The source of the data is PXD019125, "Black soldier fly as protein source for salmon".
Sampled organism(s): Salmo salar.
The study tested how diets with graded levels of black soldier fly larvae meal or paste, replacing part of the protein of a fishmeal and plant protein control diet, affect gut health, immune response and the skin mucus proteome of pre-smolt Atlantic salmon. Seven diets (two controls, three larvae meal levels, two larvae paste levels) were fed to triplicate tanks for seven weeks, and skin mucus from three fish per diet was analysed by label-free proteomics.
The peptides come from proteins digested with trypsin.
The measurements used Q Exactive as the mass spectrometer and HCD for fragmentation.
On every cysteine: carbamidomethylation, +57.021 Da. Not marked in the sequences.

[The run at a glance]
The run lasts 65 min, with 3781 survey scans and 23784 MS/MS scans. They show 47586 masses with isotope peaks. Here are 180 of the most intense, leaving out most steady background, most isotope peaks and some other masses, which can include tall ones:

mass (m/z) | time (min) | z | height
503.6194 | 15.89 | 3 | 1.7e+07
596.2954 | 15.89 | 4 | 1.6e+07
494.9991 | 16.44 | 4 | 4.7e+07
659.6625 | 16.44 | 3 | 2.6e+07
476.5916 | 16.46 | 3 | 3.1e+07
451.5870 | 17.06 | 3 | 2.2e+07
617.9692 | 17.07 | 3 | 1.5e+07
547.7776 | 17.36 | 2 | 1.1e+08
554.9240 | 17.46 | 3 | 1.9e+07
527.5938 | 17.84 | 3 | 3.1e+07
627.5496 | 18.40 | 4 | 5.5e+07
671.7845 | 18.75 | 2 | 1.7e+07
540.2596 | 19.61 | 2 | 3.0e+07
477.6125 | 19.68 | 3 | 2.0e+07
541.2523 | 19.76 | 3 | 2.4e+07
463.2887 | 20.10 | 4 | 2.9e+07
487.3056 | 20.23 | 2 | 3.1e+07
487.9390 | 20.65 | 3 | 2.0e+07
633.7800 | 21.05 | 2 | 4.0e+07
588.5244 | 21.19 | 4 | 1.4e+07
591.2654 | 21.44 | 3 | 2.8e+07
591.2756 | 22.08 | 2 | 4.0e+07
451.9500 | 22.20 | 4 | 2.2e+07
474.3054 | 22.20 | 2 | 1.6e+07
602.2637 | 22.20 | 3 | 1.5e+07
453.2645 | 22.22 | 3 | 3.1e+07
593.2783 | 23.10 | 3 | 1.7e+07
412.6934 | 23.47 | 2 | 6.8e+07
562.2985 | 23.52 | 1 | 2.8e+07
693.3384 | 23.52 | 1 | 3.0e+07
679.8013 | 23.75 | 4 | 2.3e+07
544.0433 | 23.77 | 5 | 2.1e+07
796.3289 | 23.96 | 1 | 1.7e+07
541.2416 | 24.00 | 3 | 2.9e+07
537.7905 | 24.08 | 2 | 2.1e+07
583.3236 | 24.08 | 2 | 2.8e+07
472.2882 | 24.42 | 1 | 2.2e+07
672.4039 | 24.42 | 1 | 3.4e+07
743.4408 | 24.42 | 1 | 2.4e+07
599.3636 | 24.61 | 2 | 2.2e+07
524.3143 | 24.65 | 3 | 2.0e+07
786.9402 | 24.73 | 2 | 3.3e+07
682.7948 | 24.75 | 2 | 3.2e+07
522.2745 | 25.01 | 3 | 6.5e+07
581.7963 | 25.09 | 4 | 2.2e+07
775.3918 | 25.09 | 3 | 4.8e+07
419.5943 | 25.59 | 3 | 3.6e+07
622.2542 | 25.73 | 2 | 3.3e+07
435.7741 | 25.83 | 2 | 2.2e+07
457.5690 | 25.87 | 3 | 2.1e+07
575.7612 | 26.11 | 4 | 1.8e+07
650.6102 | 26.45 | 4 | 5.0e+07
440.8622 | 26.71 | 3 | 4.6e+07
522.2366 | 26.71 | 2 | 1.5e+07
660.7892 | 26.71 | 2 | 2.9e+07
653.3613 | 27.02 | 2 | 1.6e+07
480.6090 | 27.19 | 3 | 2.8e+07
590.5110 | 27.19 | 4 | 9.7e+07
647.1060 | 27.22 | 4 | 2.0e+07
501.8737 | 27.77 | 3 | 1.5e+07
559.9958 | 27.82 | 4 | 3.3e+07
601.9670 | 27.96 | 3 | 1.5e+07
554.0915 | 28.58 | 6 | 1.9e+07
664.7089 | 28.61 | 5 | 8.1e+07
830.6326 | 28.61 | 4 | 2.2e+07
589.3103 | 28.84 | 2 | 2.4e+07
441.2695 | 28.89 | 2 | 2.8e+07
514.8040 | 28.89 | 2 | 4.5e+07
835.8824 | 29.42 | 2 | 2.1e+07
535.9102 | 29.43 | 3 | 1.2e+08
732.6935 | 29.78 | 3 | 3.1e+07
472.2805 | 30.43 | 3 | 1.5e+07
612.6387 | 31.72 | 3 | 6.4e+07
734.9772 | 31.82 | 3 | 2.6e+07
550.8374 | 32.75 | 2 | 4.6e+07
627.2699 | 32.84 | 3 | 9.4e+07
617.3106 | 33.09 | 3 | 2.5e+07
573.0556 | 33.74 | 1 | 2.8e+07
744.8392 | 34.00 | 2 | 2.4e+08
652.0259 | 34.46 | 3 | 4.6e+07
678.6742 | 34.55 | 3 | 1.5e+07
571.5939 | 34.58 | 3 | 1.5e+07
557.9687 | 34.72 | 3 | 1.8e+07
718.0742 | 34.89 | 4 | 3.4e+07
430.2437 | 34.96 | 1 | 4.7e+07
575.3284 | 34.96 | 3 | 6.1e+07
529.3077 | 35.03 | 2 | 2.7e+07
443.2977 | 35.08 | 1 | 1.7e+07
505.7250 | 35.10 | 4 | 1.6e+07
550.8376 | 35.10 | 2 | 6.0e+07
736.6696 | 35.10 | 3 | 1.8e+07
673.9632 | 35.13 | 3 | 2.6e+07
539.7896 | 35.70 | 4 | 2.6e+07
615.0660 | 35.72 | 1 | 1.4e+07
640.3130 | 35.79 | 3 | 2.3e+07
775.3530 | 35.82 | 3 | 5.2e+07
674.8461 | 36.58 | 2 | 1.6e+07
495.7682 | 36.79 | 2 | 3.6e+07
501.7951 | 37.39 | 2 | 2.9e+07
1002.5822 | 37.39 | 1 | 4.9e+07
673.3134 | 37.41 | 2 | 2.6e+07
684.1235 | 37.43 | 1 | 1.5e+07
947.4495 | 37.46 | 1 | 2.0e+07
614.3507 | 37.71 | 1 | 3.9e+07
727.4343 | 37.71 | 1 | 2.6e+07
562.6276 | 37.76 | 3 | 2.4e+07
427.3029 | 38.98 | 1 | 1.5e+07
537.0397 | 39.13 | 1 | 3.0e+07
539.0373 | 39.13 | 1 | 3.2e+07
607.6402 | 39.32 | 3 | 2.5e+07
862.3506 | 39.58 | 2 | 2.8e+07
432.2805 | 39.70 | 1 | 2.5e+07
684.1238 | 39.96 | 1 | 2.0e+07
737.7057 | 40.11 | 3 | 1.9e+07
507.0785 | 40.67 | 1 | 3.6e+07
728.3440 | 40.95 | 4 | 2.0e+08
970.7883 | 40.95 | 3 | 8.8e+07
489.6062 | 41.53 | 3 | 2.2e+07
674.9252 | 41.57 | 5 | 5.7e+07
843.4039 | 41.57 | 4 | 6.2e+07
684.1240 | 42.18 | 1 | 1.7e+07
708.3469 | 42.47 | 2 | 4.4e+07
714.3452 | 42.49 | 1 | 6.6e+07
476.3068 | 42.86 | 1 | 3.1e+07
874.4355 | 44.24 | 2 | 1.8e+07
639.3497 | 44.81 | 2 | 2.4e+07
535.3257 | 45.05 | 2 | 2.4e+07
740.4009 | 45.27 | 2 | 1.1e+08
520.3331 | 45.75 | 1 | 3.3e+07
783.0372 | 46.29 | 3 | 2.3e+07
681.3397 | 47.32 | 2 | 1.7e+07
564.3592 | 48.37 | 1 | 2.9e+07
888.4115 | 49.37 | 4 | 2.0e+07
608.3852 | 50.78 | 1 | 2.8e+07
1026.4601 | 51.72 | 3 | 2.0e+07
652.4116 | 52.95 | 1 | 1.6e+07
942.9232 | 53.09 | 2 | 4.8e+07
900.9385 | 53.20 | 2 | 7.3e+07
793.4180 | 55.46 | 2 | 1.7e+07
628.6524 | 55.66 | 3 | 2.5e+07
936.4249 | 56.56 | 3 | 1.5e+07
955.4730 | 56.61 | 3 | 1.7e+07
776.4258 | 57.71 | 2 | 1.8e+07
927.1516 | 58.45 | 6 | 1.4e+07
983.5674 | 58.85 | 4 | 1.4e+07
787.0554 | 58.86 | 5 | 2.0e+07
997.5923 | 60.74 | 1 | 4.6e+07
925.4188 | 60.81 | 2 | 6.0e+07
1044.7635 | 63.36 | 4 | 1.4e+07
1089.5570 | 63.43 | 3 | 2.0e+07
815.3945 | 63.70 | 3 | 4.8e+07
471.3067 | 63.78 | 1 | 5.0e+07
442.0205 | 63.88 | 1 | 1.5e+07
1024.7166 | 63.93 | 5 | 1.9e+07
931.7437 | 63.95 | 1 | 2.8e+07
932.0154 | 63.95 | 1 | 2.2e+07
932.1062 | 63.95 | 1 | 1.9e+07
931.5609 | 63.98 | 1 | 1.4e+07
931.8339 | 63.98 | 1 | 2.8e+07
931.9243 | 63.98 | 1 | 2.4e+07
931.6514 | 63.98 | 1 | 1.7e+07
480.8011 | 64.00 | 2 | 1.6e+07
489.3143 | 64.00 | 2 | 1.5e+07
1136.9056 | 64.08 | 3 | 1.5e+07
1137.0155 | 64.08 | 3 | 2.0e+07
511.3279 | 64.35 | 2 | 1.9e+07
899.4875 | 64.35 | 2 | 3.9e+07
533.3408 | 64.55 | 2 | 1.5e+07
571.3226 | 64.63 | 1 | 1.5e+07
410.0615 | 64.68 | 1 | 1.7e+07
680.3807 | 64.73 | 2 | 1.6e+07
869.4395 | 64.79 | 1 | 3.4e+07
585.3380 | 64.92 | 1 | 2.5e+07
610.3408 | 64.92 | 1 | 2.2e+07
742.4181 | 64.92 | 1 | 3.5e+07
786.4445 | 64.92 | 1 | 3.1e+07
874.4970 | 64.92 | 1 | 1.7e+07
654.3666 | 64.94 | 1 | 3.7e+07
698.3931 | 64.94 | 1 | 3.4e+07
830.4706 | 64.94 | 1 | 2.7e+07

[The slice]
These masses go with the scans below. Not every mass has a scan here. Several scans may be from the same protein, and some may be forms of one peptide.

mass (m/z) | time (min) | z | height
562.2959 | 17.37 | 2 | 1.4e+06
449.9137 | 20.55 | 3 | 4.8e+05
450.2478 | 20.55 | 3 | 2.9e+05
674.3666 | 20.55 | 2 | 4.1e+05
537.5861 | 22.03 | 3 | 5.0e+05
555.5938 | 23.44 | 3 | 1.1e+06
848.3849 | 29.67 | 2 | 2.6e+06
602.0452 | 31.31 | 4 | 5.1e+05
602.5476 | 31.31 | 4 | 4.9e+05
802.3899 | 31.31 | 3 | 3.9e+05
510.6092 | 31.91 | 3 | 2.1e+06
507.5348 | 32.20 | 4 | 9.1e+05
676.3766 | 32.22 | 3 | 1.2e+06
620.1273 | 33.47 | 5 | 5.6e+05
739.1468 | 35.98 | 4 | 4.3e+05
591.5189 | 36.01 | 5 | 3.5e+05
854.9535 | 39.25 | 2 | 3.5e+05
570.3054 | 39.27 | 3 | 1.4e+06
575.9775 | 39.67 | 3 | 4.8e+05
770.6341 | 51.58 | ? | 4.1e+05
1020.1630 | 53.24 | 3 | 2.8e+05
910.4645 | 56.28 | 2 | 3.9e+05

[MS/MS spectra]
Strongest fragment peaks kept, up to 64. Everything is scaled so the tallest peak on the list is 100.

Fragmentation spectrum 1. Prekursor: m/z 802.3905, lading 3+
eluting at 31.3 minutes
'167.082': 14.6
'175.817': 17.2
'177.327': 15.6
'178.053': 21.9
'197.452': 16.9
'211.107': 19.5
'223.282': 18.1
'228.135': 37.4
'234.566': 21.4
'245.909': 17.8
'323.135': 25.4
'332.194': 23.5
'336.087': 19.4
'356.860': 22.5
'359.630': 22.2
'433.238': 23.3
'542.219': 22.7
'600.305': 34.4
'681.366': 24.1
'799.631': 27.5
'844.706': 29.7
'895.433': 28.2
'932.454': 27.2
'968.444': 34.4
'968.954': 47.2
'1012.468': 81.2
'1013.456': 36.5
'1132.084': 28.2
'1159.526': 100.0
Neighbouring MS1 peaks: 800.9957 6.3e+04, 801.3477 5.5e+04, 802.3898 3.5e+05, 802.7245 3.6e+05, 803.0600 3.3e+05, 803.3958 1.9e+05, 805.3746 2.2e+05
Suggested sequence: LNNKFEEGSVKFSEDTFTNAK
Posterior probability: 90%
Matched peaks: y3+ at 332.19, y4+ at 433.24, y6+ at 681.37, y9+ at 1012.47, y10+ at 1159.53, y17++ at 968.44, b2+ at 228.14, b8+ at 932.45, b2-NH3+ at 211.11, b5-NH3+ at 600.31, y17++ isotope at 968.95

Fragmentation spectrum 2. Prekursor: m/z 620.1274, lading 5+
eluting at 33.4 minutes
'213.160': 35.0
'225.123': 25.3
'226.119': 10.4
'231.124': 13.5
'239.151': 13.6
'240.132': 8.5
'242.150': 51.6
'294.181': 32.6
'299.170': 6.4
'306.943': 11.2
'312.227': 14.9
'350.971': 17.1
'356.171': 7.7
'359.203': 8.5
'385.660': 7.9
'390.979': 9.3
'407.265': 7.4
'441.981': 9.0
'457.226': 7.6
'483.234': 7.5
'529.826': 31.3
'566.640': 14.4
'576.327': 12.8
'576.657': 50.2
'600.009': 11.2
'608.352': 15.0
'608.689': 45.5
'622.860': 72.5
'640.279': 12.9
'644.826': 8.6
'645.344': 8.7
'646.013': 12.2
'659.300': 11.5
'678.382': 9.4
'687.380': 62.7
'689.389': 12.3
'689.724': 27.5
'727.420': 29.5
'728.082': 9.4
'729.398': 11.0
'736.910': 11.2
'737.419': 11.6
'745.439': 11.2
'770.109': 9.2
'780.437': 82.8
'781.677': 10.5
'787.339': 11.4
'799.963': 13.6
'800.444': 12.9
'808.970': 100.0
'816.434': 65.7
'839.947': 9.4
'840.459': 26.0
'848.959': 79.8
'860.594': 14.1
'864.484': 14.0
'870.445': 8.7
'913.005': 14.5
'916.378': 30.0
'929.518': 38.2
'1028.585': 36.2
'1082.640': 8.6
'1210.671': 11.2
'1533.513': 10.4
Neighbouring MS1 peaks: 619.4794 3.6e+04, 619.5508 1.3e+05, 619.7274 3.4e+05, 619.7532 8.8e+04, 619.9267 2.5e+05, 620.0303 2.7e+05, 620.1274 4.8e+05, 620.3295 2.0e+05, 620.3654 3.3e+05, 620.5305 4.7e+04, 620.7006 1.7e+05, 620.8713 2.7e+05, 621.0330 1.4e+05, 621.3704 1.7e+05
Suggested sequence: FAHTNSEELLQKHSVEGEGIILFRPSR via the M+2 peak
Posterior probability: 98%
Matched peaks: y3+ at 359.20, y9++ at 529.83, y11++ at 622.86, y12++ at 687.38, y13++ at 736.91, y14++ at 780.44, y15++ at 848.96, y16++ at 913.01, y18+++ at 689.39, b3+ at 356.17, b4+ at 457.23, b7+ at 787.34, b8+ at 916.38, y5-NH3+ at 645.34, y12-H2O++ at 678.38, y15-H2O++ at 839.95, b6-H2O+ at 640.28, b7-NH3++ at 385.66, y18+++ isotope at 689.72

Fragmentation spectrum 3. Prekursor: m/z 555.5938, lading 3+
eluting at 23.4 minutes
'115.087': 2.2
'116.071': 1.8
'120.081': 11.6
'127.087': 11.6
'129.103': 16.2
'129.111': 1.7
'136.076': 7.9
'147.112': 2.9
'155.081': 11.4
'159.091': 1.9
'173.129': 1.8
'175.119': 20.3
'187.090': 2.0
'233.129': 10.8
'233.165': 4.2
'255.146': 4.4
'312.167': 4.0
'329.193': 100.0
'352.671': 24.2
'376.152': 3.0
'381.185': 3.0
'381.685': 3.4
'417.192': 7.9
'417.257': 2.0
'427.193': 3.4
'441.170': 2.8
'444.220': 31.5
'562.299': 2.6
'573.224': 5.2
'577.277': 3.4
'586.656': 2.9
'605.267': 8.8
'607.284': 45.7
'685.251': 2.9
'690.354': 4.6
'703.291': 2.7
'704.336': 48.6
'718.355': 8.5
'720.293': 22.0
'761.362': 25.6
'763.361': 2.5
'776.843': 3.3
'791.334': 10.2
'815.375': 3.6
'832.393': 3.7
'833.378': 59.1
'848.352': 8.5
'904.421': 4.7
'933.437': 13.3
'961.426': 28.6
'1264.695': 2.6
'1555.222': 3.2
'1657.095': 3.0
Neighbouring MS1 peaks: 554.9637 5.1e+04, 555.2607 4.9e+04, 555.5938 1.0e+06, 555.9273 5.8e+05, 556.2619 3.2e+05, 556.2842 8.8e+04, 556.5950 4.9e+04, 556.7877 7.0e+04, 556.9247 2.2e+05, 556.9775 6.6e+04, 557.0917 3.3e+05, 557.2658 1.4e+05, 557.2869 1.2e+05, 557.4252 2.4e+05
Suggested sequence: IFRDGEDAGPYDGPR
Posterior probability: 99%
Matched peaks: y1+ at 175.12, y3+ at 329.19, y4+ at 444.22, y5+ at 607.28, y6+ at 704.34, y6++ at 352.67, y7+ at 761.36, y7++ at 381.19, y8+ at 832.39, b3+ at 417.26, b6+ at 718.36, b7+ at 833.38, b7++ at 417.19, b8+ at 904.42, y2-NH3+ at 255.15, y3-NH3+ at 312.17, y4-NH3+ at 427.19, b7-H2O+ at 815.38, a2+ at 233.17, a6+ at 690.35, internal GP-CO at 127.09, internal GP at 155.08, internal PYD at 376.15, F immonium at 120.08, Y immonium at 136.08

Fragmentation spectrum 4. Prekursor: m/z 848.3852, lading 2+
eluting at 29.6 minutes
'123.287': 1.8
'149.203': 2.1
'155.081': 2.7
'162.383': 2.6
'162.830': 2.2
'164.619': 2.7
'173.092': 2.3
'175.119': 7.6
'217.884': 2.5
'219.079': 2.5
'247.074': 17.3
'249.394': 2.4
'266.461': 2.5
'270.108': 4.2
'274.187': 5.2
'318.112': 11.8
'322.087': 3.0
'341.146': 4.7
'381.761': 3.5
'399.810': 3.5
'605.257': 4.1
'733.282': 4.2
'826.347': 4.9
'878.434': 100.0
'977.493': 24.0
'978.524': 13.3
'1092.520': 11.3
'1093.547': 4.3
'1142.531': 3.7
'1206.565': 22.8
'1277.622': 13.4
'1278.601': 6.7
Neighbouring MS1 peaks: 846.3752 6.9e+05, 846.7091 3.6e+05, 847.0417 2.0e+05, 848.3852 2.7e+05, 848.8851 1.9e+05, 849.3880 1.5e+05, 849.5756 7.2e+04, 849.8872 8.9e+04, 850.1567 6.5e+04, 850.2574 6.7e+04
Suggested sequence: MDATANDVPSQYEVR
Posterior probability: 99%
Matched peaks: y1+ at 175.12, y2+ at 274.19, y7+ at 878.43, y8+ at 977.49, y9+ at 1092.52, y10+ at 1206.57, y11+ at 1277.62, b2+ at 247.07, b3+ at 318.11, a2+ at 219.08, internal AT-H2O at 155.08, internal AT at 173.09, internal PSQYE at 605.26

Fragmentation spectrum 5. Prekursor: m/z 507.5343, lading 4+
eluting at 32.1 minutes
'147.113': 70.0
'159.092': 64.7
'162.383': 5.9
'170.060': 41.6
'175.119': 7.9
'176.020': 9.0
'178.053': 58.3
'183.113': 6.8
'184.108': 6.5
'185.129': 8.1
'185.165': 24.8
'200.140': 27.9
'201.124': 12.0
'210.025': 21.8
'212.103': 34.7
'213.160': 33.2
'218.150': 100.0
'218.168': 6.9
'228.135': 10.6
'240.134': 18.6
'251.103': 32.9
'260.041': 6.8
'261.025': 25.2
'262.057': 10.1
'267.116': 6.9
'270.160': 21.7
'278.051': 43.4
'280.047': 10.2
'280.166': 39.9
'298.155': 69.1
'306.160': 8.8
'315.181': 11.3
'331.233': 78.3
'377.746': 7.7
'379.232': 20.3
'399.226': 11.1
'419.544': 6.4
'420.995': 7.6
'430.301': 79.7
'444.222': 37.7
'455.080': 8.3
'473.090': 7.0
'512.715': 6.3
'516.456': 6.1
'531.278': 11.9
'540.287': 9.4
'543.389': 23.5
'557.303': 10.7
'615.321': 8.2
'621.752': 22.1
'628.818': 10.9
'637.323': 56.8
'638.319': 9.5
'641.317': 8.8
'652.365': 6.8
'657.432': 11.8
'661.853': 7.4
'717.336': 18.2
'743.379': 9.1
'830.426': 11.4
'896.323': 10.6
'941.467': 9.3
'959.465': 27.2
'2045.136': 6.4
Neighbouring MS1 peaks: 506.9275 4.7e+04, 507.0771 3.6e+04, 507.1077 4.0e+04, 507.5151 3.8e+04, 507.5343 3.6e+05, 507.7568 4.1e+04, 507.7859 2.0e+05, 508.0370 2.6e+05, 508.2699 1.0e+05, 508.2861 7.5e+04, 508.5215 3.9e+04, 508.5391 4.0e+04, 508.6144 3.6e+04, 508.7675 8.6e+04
Suggested sequence: WKELGEKLSSDPNIVIAK
Posterior probability: 99%
Matched peaks: y1+ at 147.11, y2+ at 218.15, y3+ at 331.23, y4+ at 430.30, y5+ at 543.39, y6+ at 657.43, y7++ at 377.75, b2+ at 315.18, b3+ at 444.22, b4+ at 557.30, b6+ at 743.38, b11++ at 637.32, y2-H2O+ at 200.14, y2-NH3+ at 201.12, b2-NH3+ at 298.16, b4-NH3+ at 540.29, b11-NH3++ at 628.82, internal PN-CO at 184.11, internal IA at 185.13, internal IV-CO at 185.17, internal PN at 212.10, internal IV at 213.16, internal NI at 228.14, W immonium at 159.09

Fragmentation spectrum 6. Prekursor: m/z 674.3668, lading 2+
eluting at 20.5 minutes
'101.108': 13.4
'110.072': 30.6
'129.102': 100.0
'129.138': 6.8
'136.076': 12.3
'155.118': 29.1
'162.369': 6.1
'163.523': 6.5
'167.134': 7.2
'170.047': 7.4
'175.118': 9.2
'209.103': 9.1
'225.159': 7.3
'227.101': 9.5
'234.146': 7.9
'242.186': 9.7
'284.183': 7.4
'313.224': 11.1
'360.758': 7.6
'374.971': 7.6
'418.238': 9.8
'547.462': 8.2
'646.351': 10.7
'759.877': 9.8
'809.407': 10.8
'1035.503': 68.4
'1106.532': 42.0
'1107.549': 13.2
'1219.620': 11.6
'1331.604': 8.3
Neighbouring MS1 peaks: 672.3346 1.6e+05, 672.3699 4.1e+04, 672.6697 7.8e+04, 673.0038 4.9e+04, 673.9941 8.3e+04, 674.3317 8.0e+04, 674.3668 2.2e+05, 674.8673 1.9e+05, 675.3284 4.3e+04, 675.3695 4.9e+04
Suggested sequence: KLAPEYEVAATR
Posterior probability: 99%
Matched peaks: y1+ at 175.12, y4+ at 418.24, y6+ at 646.35, y7+ at 809.41, y9+ at 1035.50, y10+ at 1106.53, y11+ at 1219.62, b2+ at 242.19, b3+ at 313.22, b2-NH3+ at 225.16, a1+ at 101.11, internal PE at 227.10, Y immonium at 136.08

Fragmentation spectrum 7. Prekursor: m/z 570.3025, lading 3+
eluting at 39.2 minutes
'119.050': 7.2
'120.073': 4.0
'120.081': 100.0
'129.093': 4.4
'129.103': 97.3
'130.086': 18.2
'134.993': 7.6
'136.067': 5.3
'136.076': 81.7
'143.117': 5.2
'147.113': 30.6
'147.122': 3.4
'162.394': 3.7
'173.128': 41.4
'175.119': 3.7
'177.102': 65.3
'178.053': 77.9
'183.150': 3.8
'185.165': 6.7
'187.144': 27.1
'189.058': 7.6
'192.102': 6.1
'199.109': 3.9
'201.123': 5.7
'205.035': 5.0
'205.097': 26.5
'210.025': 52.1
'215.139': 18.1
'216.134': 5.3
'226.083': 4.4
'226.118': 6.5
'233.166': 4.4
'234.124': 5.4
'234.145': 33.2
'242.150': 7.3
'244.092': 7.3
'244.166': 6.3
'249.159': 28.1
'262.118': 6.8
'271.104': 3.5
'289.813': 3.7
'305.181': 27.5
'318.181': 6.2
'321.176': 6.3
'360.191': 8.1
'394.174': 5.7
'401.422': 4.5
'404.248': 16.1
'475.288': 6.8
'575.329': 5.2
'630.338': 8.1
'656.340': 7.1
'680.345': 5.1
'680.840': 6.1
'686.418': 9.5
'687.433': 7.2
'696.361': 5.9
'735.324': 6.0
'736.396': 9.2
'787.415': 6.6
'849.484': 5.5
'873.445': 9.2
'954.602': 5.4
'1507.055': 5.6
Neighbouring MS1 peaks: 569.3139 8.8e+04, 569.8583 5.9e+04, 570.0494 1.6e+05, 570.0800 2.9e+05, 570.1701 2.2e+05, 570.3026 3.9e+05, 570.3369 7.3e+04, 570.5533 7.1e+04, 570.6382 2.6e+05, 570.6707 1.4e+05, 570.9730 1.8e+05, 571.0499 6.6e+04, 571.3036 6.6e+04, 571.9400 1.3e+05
Suggested sequence: GFLDQGNKLNFAVASK
Posterior probability: 99%
Matched peaks: y1+ at 147.11, y2+ at 234.15, y3+ at 305.18, y4+ at 404.25, y5+ at 475.29, y7+ at 736.40, y8+ at 849.48, y13++ at 696.36, b2+ at 205.10, b3+ at 318.18, y1-H2O+ at 129.10, y1-NH3+ at 130.09, y2-H2O+ at 216.13, y7-NH3++ at 360.19, y12-NH3++ at 630.34, a2+ at 177.10, internal AVA at 242.15, F immonium at 120.08

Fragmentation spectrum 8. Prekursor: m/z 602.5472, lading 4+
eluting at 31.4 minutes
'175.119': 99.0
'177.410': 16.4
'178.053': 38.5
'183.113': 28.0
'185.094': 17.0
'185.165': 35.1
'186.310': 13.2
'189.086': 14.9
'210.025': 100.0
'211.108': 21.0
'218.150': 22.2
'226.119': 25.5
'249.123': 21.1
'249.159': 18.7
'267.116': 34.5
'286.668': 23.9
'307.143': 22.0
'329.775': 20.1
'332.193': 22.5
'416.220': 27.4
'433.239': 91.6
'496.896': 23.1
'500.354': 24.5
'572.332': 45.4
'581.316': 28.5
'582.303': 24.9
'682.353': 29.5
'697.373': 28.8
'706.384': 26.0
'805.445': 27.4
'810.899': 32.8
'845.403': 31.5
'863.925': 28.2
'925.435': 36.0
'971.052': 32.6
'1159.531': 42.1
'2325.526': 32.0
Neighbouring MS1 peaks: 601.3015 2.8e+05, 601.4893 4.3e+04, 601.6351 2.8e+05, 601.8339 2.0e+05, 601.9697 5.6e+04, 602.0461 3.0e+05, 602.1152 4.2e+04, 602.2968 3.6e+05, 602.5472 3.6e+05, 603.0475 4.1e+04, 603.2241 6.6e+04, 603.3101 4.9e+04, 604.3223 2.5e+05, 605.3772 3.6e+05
Suggested sequence: LNNKFEEGSVKFSEDTFTNAK via the M+2 peak
Posterior probability: 90%
Matched peaks: y2+ at 218.15, y3+ at 332.19, y4+ at 433.24, y8+ at 925.44, y10+ at 1159.53, b11+++ at 416.22, b12++ at 697.37, b2-NH3+ at 211.11

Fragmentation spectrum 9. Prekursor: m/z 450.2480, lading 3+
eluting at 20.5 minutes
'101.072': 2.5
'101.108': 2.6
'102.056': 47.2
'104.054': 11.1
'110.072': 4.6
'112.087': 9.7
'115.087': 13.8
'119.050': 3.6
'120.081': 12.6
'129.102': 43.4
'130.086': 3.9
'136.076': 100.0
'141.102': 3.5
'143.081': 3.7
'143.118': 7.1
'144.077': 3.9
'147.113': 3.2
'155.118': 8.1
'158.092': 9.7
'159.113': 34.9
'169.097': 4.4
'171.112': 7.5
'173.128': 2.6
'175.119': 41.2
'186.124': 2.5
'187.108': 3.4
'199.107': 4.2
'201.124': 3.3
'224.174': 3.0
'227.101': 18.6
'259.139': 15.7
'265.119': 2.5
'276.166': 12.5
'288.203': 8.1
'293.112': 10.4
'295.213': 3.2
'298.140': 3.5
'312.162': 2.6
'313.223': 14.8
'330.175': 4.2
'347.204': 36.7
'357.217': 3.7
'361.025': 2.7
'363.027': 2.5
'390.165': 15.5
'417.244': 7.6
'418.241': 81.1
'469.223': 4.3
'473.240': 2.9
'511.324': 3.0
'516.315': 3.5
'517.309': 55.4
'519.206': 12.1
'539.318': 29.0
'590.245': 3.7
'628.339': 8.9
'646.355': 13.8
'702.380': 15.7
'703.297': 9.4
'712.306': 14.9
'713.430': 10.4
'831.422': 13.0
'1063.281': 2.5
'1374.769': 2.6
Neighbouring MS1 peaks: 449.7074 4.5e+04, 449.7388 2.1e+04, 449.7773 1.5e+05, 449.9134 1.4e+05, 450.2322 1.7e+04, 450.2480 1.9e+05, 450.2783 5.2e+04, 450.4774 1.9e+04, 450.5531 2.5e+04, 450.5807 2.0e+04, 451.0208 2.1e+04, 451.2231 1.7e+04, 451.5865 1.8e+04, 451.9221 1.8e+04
Suggested sequence: KLAPEYEVAATR via the M+1 peak
Posterior probability: 99%
Matched peaks: y1+ at 175.12, y2+ at 276.17, y3+ at 347.20, y4+ at 418.24, y5+ at 517.31, y6+ at 646.36, b3+ at 313.22, b5+ at 539.32, b6+ at 702.38, b7+ at 831.42, y1-NH3+ at 158.09, y2-NH3+ at 259.14, y3-NH3+ at 330.18, y6-H2O+ at 628.34, b2-H2O+ at 224.17, b3-H2O+ at 295.21, a1+ at 101.11, a5+ at 511.32, internal AA-CO at 115.09, internal AP-CO at 141.10, internal AA at 143.08, internal VA-CO at 143.12, internal AP at 169.10, internal VA at 171.11, internal PE-CO at 199.11, internal PE at 227.10, internal EY-CO at 265.12, internal EY at 293.11, internal APE at 298.14, internal PEY at 390.17, internal PEYE at 519.21, E immonium at 102.06, R-NH3 immonium at 112.09, Y immonium at 136.08

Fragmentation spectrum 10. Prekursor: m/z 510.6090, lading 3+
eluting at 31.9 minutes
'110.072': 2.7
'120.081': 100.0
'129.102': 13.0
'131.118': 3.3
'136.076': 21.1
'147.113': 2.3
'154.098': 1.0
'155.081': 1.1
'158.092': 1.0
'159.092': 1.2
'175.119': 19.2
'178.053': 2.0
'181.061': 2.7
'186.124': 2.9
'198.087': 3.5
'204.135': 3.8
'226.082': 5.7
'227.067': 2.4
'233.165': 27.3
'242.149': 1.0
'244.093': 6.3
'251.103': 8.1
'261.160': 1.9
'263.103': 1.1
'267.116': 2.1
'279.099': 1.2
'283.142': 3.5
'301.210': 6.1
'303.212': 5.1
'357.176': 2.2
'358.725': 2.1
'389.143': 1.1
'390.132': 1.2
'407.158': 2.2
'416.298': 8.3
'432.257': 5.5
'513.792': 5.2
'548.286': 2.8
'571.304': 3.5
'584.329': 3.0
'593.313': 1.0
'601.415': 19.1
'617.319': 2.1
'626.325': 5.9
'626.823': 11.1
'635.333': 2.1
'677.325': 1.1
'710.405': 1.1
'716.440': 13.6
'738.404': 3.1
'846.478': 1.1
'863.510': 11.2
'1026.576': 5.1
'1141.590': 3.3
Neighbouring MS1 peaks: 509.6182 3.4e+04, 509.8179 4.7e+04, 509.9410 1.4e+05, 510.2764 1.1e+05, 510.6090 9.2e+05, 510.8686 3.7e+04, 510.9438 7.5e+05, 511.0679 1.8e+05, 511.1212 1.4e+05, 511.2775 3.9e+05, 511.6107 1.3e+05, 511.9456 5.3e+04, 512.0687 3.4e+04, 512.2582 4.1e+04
Suggested sequence: FLQDYFDGKLKR
Posterior probability: 99%
Matched peaks: y1+ at 175.12, y2+ at 303.21, y3+ at 416.30, y5+ at 601.42, y5++ at 301.21, y6+ at 716.44, y6++ at 358.73, y7+ at 863.51, y7++ at 432.26, y8+ at 1026.58, y8++ at 513.79, y9+ at 1141.59, y9++ at 571.30, y10++ at 635.33, b2+ at 261.16, y1-NH3+ at 158.09, y7-NH3+ at 846.48, y10-H2O++ at 626.33, y10-NH3++ at 626.82, a2+ at 233.17, internal GK at 186.12, internal LQ at 242.15, internal QD at 244.09, internal DY-CO at 251.10, internal FD at 263.10, internal DY at 279.10, internal LQD at 357.18, internal QDY at 407.16, F immonium at 120.08, Y immonium at 136.08

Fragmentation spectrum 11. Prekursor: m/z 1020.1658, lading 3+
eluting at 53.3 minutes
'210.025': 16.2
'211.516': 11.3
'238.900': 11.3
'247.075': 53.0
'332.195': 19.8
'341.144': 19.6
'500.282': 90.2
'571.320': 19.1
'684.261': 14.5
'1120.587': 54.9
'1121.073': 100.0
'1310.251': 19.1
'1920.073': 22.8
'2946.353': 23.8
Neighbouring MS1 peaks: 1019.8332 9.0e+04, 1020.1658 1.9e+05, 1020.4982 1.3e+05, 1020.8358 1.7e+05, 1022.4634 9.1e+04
Suggested sequence: MDATANDVPSQYEVRGFPTIFFAPAGQK via the M+1 peak
Posterior probability: 60%
Matched peaks: y3+ at 332.20, y5+ at 500.28, y6+ at 571.32, y20++ at 1120.59, b2+ at 247.08

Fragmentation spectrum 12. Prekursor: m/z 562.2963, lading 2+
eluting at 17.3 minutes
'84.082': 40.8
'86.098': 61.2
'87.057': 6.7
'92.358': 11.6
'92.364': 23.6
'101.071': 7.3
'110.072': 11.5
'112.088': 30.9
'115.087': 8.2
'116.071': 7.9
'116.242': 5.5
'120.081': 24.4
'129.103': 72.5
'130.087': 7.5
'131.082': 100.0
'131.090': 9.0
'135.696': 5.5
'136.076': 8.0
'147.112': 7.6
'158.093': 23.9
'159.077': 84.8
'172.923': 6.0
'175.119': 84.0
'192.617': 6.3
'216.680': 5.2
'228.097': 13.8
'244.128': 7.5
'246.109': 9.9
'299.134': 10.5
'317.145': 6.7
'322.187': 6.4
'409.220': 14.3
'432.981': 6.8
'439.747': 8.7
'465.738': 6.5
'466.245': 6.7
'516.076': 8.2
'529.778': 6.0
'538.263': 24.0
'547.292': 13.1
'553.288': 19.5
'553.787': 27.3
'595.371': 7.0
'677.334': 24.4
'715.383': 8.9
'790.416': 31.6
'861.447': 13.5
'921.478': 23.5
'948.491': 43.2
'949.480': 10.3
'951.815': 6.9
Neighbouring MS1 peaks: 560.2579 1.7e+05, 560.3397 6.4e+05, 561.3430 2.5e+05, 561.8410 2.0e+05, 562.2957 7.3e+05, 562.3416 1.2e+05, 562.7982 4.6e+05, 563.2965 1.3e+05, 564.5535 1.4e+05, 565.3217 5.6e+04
Suggested sequence: SASALRESFR
Posterior probability: 99%
Matched peaks: y1+ at 175.12, y2+ at 322.19, y3+ at 409.22, y4+ at 538.26, y7++ at 439.75, b2+ at 159.08, b3+ at 246.11, b4+ at 317.15, b7+ at 715.38, b9+ at 949.48, y1-NH3+ at 158.09, y5-NH3+ at 677.33, y6-NH3+ at 790.42, y7-NH3+ at 861.45, y8-NH3+ at 948.49, b3-H2O+ at 228.10, b4-H2O+ at 299.13, a2+ at 131.08, a9+ at 921.48, p-H2O++ at 553.29, p-NH3++ at 553.79, L/I immonium at 86.10, R-NH3 immonium at 112.09, F immonium at 120.08

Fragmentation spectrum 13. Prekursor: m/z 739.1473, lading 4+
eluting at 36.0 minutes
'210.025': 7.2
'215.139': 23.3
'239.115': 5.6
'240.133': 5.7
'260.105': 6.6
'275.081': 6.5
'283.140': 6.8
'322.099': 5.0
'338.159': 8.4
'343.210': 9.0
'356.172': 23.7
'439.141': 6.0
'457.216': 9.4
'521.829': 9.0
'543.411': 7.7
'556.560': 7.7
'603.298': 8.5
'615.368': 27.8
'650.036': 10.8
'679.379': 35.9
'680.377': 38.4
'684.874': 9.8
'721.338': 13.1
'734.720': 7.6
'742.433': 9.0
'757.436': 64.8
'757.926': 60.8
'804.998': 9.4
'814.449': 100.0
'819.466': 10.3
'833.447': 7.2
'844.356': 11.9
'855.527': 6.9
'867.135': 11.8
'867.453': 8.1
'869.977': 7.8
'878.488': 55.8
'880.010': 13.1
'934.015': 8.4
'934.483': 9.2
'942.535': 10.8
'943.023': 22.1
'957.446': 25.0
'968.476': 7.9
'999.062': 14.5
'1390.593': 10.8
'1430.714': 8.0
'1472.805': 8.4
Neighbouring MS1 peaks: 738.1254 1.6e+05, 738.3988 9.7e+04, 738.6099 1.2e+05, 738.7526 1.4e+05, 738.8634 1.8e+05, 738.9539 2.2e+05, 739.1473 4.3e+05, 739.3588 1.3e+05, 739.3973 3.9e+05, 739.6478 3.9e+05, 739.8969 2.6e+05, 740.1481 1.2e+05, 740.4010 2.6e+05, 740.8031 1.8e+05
Suggested sequence: FAHTNSGELLQKNGVEGEGIILFRPAR
Posterior probability: 90%
Matched peaks: y3+ at 343.21, y9++ at 521.83, y12++ at 679.38, y14++ at 757.44, y15++ at 814.45, y16++ at 878.49, y17++ at 942.54, y18++ at 999.06, b3+ at 356.17, b4+ at 457.22, b8+ at 844.36, b9+ at 957.45, y6-NH3+ at 742.43, y7-NH3+ at 855.53, y16-NH3++ at 869.98, y17-NH3++ at 934.02, b3-H2O+ at 338.16, internal HT at 239.12

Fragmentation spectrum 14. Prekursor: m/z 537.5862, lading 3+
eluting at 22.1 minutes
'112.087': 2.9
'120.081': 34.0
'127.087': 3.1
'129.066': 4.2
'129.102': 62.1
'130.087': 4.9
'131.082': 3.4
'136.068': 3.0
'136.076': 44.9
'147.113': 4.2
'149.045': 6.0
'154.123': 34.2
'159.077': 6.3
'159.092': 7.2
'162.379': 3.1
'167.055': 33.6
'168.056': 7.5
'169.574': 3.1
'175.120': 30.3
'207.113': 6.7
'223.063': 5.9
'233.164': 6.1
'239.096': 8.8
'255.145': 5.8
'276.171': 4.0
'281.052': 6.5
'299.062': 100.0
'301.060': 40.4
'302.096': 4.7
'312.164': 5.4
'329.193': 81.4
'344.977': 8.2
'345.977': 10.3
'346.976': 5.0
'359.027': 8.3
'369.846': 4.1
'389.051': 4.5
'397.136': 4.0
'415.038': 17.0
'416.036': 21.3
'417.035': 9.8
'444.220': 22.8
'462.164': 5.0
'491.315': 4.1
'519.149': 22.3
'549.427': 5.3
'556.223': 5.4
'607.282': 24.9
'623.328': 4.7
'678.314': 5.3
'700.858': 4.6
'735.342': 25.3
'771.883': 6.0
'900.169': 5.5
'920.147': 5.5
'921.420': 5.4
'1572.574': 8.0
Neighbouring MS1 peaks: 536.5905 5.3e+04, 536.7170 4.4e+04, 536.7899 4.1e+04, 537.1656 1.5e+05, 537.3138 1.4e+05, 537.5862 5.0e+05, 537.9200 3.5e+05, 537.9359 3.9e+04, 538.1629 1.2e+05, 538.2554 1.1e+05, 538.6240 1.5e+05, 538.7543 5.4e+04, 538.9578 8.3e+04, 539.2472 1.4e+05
Suggested sequence: IFKDGEDAGAYDGPR
Posterior probability: 99%
Matched peaks: y1+ at 175.12, y3+ at 329.19, y4+ at 444.22, y5+ at 607.28, y6+ at 678.31, y7+ at 735.34, y9+ at 921.42, y2-NH3+ at 255.15, y3-NH3+ at 312.16, a2+ at 233.16, internal DGE at 302.10, R-NH3 immonium at 112.09, F immonium at 120.08, Y immonium at 136.08

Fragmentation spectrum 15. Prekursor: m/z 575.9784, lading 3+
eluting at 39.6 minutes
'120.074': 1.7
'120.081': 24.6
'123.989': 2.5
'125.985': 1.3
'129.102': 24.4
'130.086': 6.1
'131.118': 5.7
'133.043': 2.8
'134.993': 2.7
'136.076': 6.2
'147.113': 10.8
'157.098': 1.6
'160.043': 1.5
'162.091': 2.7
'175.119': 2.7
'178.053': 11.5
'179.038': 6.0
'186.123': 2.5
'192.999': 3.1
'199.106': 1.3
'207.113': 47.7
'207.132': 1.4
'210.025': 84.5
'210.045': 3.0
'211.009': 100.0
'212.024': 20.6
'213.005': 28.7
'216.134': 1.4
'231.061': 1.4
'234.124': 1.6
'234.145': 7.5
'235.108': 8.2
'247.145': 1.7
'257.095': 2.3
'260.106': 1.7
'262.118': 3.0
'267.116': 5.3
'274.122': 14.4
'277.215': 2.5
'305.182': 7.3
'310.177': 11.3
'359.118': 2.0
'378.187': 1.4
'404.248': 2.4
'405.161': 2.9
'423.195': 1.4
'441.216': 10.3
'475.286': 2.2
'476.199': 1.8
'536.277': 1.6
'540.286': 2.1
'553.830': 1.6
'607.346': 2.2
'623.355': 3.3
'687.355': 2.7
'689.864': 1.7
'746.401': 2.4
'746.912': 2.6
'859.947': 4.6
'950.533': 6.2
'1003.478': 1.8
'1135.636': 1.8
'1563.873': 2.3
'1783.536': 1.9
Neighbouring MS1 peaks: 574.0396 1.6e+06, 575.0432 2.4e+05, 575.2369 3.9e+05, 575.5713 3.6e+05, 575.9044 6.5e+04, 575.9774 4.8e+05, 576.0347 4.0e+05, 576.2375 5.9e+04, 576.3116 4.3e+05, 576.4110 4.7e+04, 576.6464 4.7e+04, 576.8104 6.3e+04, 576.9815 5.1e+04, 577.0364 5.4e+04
Suggested sequence: SFLDQGKTLNFAVASK
Posterior probability: 99%
Matched peaks: y1+ at 147.11, y2+ at 234.15, y3+ at 305.18, y4+ at 404.25, y5+ at 475.29, y9+ at 950.53, y11+ at 1135.64, y13++ at 689.86, y14++ at 746.40, b2+ at 235.11, y1-H2O+ at 129.10, y1-NH3+ at 130.09, y2-H2O+ at 216.13, y12-H2O++ at 623.36, a2+ at 207.11, F immonium at 120.08

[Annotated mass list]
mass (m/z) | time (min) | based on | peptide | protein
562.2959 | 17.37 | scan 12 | SASALRESFR | pdia3
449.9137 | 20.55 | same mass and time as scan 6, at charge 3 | KLAPEYEVAATR | a variant or close relative of pdia3
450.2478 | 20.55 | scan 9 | KLAPEYEVAATR via the M+1 peak | a variant or close relative of pdia3
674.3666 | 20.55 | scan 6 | KLAPEYEVAATR | a variant or close relative of pdia3
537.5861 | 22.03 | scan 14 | IFKDGEDAGAYDGPR | pdia3
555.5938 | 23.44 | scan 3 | IFRDGEDAGPYDGPR | a variant or close relative of pdia3
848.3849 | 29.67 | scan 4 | MDATANDVPSQYEVR | pdia3
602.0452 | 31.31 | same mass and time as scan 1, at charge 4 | LNNKFEEGSVKFSEDTFTNAK | a variant or close relative of pdia3
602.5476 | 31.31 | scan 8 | LNNKFEEGSVKFSEDTFTNAK via the M+2 peak | a variant or close relative of pdia3
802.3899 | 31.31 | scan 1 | LNNKFEEGSVKFSEDTFTNAK | a variant or close relative of pdia3
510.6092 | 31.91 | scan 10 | FLQDYFDGKLKR | pdia3
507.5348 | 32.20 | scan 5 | WKELGEKLSSDPNIVIAK | pdia3
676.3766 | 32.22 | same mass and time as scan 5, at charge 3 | WKELGEKLSSDPNIVIAK | pdia3
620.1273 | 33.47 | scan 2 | FAHTNSEELLQKHSVEGEGIILFRPSR via the M+2 peak | a variant or close relative of pdia3
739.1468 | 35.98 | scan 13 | FAHTNSGELLQKNGVEGEGIILFRPAR | pdia3
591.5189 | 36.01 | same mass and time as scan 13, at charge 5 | FAHTNSGELLQKNGVEGEGIILFRPAR | pdia3
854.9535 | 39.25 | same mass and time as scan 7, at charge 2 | GFLDQGNKLNFAVASK | a variant or close relative of pdia3
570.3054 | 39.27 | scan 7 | GFLDQGNKLNFAVASK | a variant or close relative of pdia3
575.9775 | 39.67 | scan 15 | SFLDQGKTLNFAVASK | pdia3
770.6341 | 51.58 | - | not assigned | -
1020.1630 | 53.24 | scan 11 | MDATANDVPSQYEVRGFPTIFFAPAGQK via the M+1 peak (uncertain) | pdia3, if the peptide is right
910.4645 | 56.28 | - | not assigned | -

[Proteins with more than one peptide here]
- Scans 1, 2, 3, 4, 5, 6, 7, 8, 9, 10, 12, 13, 14 and 15: 12 peptides of Protein disulfide-isomerase (pdia3, D0QEL0) or of its close relatives. Scan 11 may belong here too.